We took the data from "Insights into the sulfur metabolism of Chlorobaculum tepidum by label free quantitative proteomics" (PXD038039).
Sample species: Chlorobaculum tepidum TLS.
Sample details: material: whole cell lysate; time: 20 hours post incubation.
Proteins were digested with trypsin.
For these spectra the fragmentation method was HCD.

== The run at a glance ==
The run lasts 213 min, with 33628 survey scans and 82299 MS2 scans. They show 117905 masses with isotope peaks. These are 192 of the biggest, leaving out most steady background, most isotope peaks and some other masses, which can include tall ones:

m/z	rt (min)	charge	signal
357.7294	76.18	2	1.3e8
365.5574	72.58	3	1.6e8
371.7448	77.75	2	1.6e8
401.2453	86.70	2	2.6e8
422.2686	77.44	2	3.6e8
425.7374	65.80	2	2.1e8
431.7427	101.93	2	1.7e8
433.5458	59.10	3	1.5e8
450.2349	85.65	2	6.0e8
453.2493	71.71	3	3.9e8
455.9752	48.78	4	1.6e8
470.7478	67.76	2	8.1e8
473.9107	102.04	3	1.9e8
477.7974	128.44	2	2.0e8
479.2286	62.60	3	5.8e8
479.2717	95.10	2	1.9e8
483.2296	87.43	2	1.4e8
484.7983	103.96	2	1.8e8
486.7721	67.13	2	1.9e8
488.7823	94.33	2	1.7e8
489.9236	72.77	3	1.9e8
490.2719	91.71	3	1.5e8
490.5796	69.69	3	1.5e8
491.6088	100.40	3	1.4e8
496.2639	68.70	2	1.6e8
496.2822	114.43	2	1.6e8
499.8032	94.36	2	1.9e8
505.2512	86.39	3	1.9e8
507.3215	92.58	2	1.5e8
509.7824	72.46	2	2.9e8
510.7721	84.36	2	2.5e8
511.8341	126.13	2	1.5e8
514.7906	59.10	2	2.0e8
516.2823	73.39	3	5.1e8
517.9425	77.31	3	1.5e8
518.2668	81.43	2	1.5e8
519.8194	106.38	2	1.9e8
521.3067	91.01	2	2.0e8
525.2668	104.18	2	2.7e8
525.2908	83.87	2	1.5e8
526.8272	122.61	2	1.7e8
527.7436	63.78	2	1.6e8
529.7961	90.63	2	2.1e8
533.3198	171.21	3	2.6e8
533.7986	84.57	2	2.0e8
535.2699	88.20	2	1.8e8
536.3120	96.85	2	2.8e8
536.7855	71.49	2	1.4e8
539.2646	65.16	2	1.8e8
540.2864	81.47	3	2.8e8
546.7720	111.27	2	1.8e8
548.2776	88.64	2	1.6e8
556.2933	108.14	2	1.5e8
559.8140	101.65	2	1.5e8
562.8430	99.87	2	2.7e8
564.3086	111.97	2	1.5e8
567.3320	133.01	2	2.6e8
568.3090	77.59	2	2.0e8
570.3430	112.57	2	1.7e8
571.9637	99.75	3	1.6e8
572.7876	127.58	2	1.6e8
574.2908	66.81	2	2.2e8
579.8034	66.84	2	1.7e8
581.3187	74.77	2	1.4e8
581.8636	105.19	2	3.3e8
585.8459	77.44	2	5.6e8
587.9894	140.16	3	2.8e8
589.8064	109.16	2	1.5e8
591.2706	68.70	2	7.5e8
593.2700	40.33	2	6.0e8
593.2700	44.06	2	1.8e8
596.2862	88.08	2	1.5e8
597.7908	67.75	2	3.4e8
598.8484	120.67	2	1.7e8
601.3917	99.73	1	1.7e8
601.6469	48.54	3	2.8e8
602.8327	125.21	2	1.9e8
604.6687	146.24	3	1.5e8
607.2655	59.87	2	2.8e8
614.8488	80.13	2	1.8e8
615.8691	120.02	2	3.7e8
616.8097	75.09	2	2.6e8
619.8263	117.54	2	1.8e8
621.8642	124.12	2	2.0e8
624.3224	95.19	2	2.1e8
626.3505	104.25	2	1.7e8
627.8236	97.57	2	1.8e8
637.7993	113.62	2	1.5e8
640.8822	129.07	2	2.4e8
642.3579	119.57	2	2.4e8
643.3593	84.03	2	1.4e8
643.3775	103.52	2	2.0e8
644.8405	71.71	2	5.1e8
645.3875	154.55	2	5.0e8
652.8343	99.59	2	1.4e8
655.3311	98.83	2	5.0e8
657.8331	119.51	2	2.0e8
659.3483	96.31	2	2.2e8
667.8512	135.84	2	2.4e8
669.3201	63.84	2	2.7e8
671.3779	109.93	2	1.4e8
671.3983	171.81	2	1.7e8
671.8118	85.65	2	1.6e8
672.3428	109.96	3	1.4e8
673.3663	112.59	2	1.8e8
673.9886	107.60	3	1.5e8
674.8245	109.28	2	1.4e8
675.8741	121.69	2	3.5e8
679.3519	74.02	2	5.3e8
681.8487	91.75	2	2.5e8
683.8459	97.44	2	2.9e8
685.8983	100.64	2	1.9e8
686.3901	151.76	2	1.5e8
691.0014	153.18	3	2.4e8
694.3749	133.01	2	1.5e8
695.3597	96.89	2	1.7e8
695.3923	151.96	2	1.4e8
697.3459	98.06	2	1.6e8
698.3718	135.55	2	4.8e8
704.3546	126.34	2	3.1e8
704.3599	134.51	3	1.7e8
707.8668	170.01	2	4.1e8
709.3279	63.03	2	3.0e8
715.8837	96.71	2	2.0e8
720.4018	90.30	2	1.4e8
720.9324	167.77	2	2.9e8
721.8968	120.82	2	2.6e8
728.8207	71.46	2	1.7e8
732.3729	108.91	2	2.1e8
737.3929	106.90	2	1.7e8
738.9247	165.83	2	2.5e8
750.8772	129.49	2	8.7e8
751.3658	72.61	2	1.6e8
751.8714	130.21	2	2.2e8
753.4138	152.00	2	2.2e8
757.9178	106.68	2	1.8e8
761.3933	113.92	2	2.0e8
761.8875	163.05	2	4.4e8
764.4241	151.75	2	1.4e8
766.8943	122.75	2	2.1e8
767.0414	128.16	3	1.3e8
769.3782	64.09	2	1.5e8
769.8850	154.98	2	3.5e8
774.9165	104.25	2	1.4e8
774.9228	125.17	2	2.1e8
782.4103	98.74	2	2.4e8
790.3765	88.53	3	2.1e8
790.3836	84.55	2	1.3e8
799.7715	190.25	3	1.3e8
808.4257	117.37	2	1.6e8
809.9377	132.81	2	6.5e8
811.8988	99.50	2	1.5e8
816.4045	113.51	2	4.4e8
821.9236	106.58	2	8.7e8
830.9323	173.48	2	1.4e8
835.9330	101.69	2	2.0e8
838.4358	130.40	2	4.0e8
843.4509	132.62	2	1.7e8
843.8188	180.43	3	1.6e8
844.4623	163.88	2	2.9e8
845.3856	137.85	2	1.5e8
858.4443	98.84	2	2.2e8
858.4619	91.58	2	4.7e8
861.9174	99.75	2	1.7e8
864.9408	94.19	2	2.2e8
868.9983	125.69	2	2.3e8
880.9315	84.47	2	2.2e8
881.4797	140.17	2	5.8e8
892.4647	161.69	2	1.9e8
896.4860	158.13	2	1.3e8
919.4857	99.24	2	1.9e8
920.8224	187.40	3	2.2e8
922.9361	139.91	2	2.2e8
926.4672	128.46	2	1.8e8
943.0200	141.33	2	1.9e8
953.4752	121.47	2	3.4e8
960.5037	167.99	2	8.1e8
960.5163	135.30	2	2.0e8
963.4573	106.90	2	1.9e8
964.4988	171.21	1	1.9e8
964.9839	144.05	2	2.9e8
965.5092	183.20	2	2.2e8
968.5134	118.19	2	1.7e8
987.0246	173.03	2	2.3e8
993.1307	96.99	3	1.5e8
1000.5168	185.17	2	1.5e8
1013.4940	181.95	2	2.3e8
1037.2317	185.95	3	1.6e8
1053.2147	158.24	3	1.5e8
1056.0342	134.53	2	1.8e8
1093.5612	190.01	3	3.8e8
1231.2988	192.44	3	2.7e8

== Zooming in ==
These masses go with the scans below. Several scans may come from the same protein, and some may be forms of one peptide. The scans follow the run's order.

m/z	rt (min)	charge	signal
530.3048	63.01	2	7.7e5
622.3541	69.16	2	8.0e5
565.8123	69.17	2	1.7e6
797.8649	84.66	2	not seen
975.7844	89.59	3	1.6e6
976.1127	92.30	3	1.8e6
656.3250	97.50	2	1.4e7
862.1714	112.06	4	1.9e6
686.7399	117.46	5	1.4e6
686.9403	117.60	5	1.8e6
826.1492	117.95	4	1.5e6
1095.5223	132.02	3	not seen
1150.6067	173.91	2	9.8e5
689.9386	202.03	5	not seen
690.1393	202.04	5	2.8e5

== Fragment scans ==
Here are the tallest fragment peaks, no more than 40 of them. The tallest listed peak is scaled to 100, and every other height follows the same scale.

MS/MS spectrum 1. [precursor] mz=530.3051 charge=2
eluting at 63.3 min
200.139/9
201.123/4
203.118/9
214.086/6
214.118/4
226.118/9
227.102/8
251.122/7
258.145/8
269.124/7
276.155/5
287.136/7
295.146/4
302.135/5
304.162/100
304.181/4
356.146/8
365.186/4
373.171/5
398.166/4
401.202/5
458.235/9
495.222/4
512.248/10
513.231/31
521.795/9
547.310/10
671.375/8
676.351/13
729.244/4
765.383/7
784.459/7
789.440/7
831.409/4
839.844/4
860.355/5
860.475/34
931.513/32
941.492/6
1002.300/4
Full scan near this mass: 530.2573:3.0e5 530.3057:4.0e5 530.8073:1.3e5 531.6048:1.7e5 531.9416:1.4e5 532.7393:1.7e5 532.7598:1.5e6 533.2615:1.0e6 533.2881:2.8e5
Proposed peptide: KAAIESALEK
Match confidence: 0.99
Competing matches: -
Peak identities: y2 +EK at 276.155, y5 +SAL at 547.310, y6 +E at 676.351, y7 +I at 789.440, y8 +A at 860.475, y9 +A at 931.513, b2 +KA at 200.139, b7 at 671.375, b8 +L at 784.459, y2-H2O at 258.145, precursor-NH3 2+ at 521.795, internal-AIES at 401.202

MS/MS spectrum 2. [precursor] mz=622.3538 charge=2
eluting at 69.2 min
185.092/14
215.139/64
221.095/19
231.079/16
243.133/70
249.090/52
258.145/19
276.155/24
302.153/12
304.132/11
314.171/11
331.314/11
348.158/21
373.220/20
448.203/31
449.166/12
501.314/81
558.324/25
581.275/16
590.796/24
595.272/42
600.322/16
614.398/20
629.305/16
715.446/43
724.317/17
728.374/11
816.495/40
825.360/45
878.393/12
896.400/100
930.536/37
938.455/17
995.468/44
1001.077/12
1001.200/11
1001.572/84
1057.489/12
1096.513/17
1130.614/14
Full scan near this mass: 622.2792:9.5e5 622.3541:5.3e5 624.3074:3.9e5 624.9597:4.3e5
Proposed peptide: IEANTTIPTRK
Match confidence: 0.99
Competing matches: -
Peak identities: y4 at 501.314, y5 +I at 614.398, y6 +T at 715.446, y7 +T at 816.495, y8 +N at 930.536, y9 +A at 1001.572, y10 +E at 1130.614, b2 +IE at 243.133, b3 +A at 314.171, a2 at 215.139

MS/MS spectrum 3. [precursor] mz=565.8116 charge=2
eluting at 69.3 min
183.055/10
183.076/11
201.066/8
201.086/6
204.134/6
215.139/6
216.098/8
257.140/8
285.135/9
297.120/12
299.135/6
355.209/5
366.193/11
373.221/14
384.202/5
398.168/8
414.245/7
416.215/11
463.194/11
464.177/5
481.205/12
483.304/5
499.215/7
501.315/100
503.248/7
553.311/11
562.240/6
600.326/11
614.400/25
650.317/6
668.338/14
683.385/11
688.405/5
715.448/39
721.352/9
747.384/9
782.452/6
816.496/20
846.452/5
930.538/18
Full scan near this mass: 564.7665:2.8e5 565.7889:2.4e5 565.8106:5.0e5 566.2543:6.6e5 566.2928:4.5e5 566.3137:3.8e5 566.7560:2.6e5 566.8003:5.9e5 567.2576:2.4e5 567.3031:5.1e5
Against scan 2, the neutral mass is about 113.08 Da lighter. The two peak together, so the shorter may have broken off the longer in the ion source. Recurring here: that scan's y4, y5, y6, y7 and y8. Moved by the same mass: that scan's b3 to 201.086 (b2 here).
Proposed peptide: EANTTIPTRK
Match confidence: 0.99
Competing matches: -
Peak identities: y4 at 501.315, y5 +I at 614.400, y6 +T at 715.448, y7 +T at 816.496, y8 +N at 930.538, b2 +EA at 201.086, y4-H2O at 483.304, b2-H2O at 183.076, b3-H2O at 297.120, b4-H2O at 398.168, b5-H2O at 499.215, internal-TI at 215.139, internal-NT at 216.098, internal-PTR at 355.209

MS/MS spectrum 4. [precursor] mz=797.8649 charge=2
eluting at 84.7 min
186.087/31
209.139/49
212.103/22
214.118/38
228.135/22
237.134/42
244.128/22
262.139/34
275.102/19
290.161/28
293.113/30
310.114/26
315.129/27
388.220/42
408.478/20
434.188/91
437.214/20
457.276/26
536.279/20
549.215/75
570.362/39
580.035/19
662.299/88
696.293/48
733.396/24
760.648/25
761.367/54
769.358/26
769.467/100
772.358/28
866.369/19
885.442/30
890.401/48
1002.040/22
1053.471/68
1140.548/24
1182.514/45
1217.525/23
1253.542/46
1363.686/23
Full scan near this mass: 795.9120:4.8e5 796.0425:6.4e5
Proposed peptide: GAVNAEYEVIDGDDK
Match confidence: 0.99
Competing matches: -
Peak identities: y2 +DK at 262.139, y4 +GD at 434.188, y5 +D at 549.215, y6 +I at 662.299, y7 +V at 761.367, y8 +E at 890.401, y9 +Y at 1053.471, y10 +E at 1182.514, y11 +A at 1253.542, y14 2+ +AVN at 769.358, b3 +GAV at 228.135, y2-H2O at 244.128, internal-NA at 186.087, internal-VN at 214.118, internal-EY-H2O at 275.102, internal-EY at 293.113, internal-NAE at 315.129

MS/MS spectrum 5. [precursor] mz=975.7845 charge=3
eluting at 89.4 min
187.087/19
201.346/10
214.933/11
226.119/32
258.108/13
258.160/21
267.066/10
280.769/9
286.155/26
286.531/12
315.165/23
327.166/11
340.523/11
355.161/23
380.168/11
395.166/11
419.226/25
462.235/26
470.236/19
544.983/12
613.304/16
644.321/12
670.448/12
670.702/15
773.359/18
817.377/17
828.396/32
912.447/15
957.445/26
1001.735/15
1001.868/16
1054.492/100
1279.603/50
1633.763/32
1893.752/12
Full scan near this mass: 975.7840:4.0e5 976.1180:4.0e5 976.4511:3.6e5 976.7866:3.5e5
Proposed peptide: VWSDAASNLYGQPGAEPQPETNGHAGGSK
Match confidence: 0.90
Competing matches: -
Peak identities: y5 at 419.226, y7 +GH at 613.304, y9 +TN at 828.396, y10 +E at 957.445, y11 +P at 1054.492, y13 +PQ at 1279.603, y17 at 1633.763, y17 2+ at 817.377, b2 +VW at 286.155, a2 at 258.160, internal-QP at 226.119, internal-DAA at 258.108, internal-SNL at 315.165, internal-EPQ at 355.161, internal-NGHA at 380.168, internal-LYGQ at 462.235

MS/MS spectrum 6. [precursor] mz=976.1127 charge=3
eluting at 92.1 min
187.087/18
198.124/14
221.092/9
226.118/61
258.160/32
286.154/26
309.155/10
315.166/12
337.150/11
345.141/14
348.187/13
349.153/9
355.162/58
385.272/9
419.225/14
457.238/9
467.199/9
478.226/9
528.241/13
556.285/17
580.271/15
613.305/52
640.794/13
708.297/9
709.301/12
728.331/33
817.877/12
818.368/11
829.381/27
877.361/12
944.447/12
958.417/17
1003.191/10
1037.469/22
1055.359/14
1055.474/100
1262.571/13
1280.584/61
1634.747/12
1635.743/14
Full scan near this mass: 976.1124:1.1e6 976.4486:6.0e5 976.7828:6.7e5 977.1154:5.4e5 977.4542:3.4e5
Compared with scan 5, this peptide measures about 0.98 Da heavier. Recurring here: scan 5's b2, y5 and y7. Shifted by that mass: that scan's y9 to 829.381, y10 to 958.417, y11 to 1055.474, y13 to 1280.584, y17 to 1634.747.
Proposed peptide: VWSDAASNLYGQPGAEPQPETN[Deamidated]GHAGGSK
Match confidence: 0.90
Competing matches: -
Peak identities: y4 at 348.187, y5 +A at 419.225, y6 +H at 556.285, y7 +G at 613.305, y8 +N[Deamidated] at 728.331, y9 +T at 829.381, y10 +E at 958.417, y11 +P at 1055.474, y11 2+ at 528.241, y13 +PQ at 1280.584, y13 2+ at 640.794, y17 at 1634.747, y17 2+ at 817.877, b2 +VW at 286.154, b9 at 944.447, y11-H2O at 1037.469, y13-H2O at 1262.571, a2 at 258.160, internal-QP-CO at 198.124, internal-YG at 221.092, internal-QP at 226.118, internal-SNL at 315.166, internal-EPQ-H2O at 337.150, internal-SDAA at 345.141, internal-YGQ at 349.153, internal-EPQ at 355.162, internal-SNLY at 478.226, internal-PGAEPQ at 580.271, y17 M+1 at 1635.743

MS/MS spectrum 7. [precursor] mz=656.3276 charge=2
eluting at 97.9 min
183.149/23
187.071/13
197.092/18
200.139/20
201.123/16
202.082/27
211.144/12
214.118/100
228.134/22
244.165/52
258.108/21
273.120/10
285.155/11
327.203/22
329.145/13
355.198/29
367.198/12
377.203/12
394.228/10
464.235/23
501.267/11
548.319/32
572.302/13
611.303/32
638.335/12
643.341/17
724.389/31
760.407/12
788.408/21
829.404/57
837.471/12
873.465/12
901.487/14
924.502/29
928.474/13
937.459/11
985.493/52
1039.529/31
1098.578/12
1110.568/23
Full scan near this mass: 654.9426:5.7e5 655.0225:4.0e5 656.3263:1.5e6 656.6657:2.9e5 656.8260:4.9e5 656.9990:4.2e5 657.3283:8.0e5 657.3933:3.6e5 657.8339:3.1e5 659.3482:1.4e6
Proposed peptide: NSADSLIFSTEK
Match confidence: 0.99
Competing matches: -
Peak identities: y3 +TEK at 377.203, y4 +S at 464.235, y5 +F at 611.303, y6 +I at 724.389, y7 +L at 837.471, y8 +S at 924.502, y9 +D at 1039.529, y10 +A at 1110.568, b2 +NS at 202.082, b3 +A at 273.120
Probably co-isolated: SGYQRPVIEGGQM[Oxidation]PIYR/3 at m/z 656.33, with y4 at 548.319, b7 at 788.408, b8 at 901.487, y8 at 937.459

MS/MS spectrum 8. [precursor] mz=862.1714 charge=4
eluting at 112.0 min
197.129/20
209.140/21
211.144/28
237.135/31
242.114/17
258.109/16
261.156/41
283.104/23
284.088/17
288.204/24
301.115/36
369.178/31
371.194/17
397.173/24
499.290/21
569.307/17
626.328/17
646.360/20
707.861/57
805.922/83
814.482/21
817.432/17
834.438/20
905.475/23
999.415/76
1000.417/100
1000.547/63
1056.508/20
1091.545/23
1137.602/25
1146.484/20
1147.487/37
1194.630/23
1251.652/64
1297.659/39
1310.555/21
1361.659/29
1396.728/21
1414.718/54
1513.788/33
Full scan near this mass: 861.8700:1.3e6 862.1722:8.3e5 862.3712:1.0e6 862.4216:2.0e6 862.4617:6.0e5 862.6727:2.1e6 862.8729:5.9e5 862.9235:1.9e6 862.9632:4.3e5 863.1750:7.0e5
Proposed peptide: KQEIFSTAADNQTSVEVHVLQGERPM[Oxidation]ASDNK
Match confidence: 0.60
Competing matches: -
Peak identities: y2 +NK at 261.156, y12 at 1361.659, b4 at 499.290, b5 +F at 646.360, b7 +ST at 834.438, b8 +A at 905.475, b10 +AD at 1091.545, y10-CH4SO at 1056.508, y12-CH4SO at 1297.659, y13-CH4SO at 1396.728, b3-NH3 at 369.178

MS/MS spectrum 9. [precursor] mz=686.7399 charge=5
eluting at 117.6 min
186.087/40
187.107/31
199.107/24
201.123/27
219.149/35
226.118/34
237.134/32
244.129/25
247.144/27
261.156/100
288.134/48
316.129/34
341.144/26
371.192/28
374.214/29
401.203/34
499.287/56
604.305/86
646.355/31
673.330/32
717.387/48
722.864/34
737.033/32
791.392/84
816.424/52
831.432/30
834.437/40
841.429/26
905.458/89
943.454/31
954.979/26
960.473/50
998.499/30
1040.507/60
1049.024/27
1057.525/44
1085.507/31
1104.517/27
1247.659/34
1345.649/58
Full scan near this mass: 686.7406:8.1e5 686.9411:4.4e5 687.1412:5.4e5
Proposed peptide: KQEIFSTAADNQTSVEVHVLQGERPMASDNK
Match confidence: 0.90
Competing matches: -
Peak identities: y2 +NK at 261.156, y10 at 1104.517, y12 +LQ at 1345.649, y12 2+ at 673.330, y13 2+ +V at 722.864, y14 2+ +H at 791.392, y17 2+ +VEV at 954.979, y18 2+ +S at 998.499, y19 2+ +T at 1049.024, b4 at 499.287, b5 +F at 646.355, b7 +ST at 834.437, y2-NH3 at 244.129, y19-NH3 2+ at 1040.507, b7-H2O at 816.424, internal-QG at 186.087, internal-SV at 187.107, internal-VH at 237.134, internal-QEI at 371.192

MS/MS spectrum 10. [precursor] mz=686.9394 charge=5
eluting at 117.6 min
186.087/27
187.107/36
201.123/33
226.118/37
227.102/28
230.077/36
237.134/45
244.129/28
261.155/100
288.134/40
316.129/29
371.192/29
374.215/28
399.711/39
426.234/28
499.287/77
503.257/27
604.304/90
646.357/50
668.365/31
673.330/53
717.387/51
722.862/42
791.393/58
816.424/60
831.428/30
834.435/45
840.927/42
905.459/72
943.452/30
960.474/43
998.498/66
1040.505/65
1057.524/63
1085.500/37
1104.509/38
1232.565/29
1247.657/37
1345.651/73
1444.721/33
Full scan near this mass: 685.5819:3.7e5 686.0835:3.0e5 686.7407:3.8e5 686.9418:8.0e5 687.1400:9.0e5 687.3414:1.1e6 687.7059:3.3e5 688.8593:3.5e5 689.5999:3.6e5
Proposed peptide: KQEIFSTAADNQTSVEVHVLQGERPMASDNK selected as M+1
Match confidence: 0.80
Competing matches: KQEIFSTAADN[Deamidated]QTSVEVHVLQGERPMASDNK, 0.05
Peak identities (best match): y2 +NK at 261.155, y10 at 1104.509, y11 +Q at 1232.565, y12 +L at 1345.651, y12 2+ at 673.330, y13 +V at 1444.721, y13 2+ at 722.862, y14 2+ +H at 791.393, y15 2+ +V at 840.927, y18 2+ +SVE at 998.498, b4 at 499.287, b5 +F at 646.357, b7 +ST at 834.435, y2-NH3 at 244.129, y19-NH3 2+ at 1040.505, b7-H2O at 816.424, internal-QG at 186.087, internal-SV at 187.107, internal-DN at 230.077, internal-VH at 237.134, internal-QEI at 371.192

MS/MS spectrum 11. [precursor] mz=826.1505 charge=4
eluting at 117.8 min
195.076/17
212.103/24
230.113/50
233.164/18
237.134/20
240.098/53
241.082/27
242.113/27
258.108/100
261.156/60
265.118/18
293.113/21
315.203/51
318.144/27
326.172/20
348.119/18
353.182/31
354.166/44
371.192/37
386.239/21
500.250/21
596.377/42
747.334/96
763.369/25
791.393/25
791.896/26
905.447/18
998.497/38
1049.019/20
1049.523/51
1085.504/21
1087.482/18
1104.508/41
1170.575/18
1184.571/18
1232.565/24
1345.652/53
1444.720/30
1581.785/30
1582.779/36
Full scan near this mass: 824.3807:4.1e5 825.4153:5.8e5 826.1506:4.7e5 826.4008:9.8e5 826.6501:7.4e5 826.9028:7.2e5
Against scan 9, the neutral mass is about 128.09 Da lighter. Shared peaks include scan 9's y2, y10, y12, y14 2+, y18 2+ and y19 2+. Moved by the same mass: that scan's b4 to 371.192 (b3 here).
Proposed peptide: QEIFSTAADNQTSVEVHVLQGERPMASDNK
Match confidence: 0.90
Competing matches: -
Peak identities: y2 +NK at 261.156, y10 at 1104.508, y11 +Q at 1232.565, y12 +L at 1345.652, y13 +V at 1444.720, y14 +H at 1581.785, y14 2+ at 791.393, y16 2+ +EV at 905.447, y18 2+ +SV at 998.497, y19 2+ +T at 1049.019, b2 +QE at 258.108, b3 +I at 371.192, y10-NH3 at 1087.482, b2-H2O at 240.098, b2-NH3 at 241.082, b3-H2O at 353.182, b3-NH3 at 354.166, b4-H2O at 500.250, a2 at 230.113, internal-VH at 237.134, y14 2+ M+1 at 791.896, y14 M+1 at 1582.779

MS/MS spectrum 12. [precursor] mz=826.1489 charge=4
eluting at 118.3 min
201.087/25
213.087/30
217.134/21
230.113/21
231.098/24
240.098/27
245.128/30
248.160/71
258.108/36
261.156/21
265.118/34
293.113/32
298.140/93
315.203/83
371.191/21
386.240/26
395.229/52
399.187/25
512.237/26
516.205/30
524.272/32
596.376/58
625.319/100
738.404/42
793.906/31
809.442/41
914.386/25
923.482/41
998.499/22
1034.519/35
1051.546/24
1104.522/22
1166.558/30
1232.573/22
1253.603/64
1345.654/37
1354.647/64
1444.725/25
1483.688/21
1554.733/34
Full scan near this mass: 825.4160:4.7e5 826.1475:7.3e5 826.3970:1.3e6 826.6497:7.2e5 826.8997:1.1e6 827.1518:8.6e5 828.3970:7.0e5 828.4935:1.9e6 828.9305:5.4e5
The same precursor as scan 11. Recurring here: that scan's b2, b3, y2, y10, y11, y12, y13 and y18 2+.
Proposed peptide: QEIFSTAADNQTSVEVHVLQGERPMASDNK
Match confidence: 0.90
Competing matches: -
Peak identities: y2 +NK at 261.156, y10 at 1104.522, y11 +Q at 1232.573, y12 +L at 1345.654, y13 +V at 1444.725, y18 2+ at 998.499, b2 +QE at 258.108, b3 +I at 371.191, b2-H2O at 240.098, a2 at 230.113

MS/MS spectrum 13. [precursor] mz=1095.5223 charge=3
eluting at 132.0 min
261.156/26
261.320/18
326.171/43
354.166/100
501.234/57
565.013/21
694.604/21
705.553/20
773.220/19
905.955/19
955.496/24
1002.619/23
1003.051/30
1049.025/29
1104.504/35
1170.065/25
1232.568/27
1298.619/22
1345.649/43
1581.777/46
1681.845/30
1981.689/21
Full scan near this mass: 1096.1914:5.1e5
Against scan 12, the neutral mass is about 17.02 Da lighter. The peaks in common include that scan's y2, y10, y11 and y12. Shifted by that mass: scan 12's b3 to 354.166.
Proposed peptide: [Gln->pyro-Glu]-QEIFSTAADNQTSVEVHVLQGERPMASDNK
Match confidence: 0.90
Competing matches: -
Peak identities: y2 +NK at 261.156, y10 at 1104.504, y11 +Q at 1232.568, y12 +L at 1345.649, y14 +HV at 1581.777, y19 2+ at 1049.025, y21 2+ +NQ at 1170.065, y24 2+ +AAD at 1298.619, b3 +[Gln->pyro-Glu]-QEI at 354.166, b4 +F at 501.234, a3 at 326.171

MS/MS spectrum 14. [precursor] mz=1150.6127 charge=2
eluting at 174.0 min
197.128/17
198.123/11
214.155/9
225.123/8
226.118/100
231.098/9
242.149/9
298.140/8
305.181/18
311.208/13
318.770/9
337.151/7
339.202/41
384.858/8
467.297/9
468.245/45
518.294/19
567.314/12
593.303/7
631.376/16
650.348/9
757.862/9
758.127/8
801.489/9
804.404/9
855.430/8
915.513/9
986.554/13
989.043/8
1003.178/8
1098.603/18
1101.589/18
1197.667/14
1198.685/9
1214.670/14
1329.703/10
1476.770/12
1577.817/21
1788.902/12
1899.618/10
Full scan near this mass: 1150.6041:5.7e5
Proposed peptide: GVPQIEVTFDIDANGILNVSAK
Match confidence: 0.99
Competing matches: -
Peak identities: y3 +SAK at 305.181, y5 +NV at 518.294, y6 +L at 631.376, y8 +GI at 801.489, y9 +N at 915.513, y10 +A at 986.554, y11 +D at 1101.589, y12 +I at 1214.670, y13 +D at 1329.703, y14 +F at 1476.770, y15 +T at 1577.817, y17-NH3 at 1788.902, internal-PQI at 339.202, internal-PQIE at 468.245, internal-PQIEV at 567.314

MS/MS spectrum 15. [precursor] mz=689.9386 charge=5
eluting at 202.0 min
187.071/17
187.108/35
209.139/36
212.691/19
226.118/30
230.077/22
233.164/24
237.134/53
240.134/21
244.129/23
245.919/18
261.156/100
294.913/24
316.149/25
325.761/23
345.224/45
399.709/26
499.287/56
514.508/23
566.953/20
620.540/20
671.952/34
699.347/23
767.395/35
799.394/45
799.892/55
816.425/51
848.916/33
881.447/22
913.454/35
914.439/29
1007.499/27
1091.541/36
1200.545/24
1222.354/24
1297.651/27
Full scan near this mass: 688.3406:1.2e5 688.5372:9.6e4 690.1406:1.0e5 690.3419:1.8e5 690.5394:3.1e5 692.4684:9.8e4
Against scan 9, the neutral mass is about 15.99 Da heavier. The peaks in common include that scan's b4 and y2. Shifted by that mass, divided by the ion's charge: scan 9's y14 2+ to 799.394.
Proposed peptide: KQEIFSTAADNQTSVEVHVLQGERPM[Oxidation]ASDNK
Match confidence: 0.60
Competing matches: -
Peak identities: y2 +NK at 261.156, y14 2+ at 799.394, y15 2+ +V at 848.916, y16 2+ +E at 913.454, b4 at 499.287, b10 at 1091.541, y2-NH3 at 244.129, y12-CH4SO at 1297.651, y14-CH4SO 2+ at 767.395, y16-CH4SO 2+ at 881.447, b2-NH3 at 240.134, b7-H2O at 816.425, internal-SVE at 316.149, y14 2+ M+1 at 799.892

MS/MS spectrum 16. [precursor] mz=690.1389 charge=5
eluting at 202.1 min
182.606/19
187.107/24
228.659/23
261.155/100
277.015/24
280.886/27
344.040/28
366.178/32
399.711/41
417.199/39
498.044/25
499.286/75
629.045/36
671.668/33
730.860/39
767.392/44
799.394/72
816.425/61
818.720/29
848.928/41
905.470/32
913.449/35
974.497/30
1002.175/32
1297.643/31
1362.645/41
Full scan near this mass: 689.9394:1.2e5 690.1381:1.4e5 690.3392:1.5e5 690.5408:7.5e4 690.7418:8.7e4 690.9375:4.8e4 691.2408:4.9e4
Proposed peptide: KQEIFSTAADNQTSVEVHVLQGERPM[Oxidation]ASDNK selected as M+1
Match confidence: 0.55
Competing matches: -
Peak identities: y2 +NK at 261.155, y13 2+ at 730.860, y14 2+ +H at 799.394, y15 2+ +V at 848.928, y16 2+ +E at 913.449, b4 at 499.286, b8 at 905.470, y12-CH4SO at 1297.643, y14-CH4SO 2+ at 767.392, b7-H2O at 816.425, internal-SV at 187.107, internal-EVH at 366.178, internal-TSVE at 417.199

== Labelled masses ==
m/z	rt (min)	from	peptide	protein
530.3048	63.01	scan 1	KAAIESALEK	dnaK
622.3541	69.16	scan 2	IEANTTIPTRK	dnaK
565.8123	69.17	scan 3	EANTTIPTRK	dnaK
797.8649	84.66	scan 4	GAVNAEYEVIDGDDK	dnaK
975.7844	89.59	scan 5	VWSDAASNLYGQPGAEPQPETNGHAGGSK	dnaK
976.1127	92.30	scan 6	VWSDAASNLYGQPGAEPQPETN[Deamidated]GHAGGSK	dnaK
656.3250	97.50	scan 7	NSADSLIFSTEK	dnaK
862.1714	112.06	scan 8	KQEIFSTAADNQTSVEVHVLQGERPM[Oxidation]ASDNK (uncertain)	dnaK, if the peptide is right
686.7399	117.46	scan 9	KQEIFSTAADNQTSVEVHVLQGERPMASDNK	dnaK
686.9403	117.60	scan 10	KQEIFSTAADNQTSVEVHVLQGERPMASDNK selected as M+1 (uncertain)	dnaK
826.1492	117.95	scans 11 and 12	QEIFSTAADNQTSVEVHVLQGERPMASDNK	dnaK
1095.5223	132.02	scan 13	[Gln->pyro-Glu]-QEIFSTAADNQTSVEVHVLQGERPMASDNK	dnaK
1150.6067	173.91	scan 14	GVPQIEVTFDIDANGILNVSAK	dnaK
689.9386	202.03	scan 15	KQEIFSTAADNQTSVEVHVLQGERPM[Oxidation]ASDNK (uncertain)	dnaK, if the peptide is right
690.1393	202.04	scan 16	KQEIFSTAADNQTSVEVHVLQGERPM[Oxidation]ASDNK selected as M+1 (uncertain)	dnaK, if the peptide is right

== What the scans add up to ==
- Scans 1, 2, 3, 4, 5, 6, 7, 9, 10, 11, 12, 13 and 14: 9 peptides of Chaperone protein DnaK (dnaK, Q8KEP3). These scans cover residues 405-445, 461-482, 530-541, 555-564, 587-615 and 619-633 of its 633 residues. Scans 8, 15 and 16 may belong here too.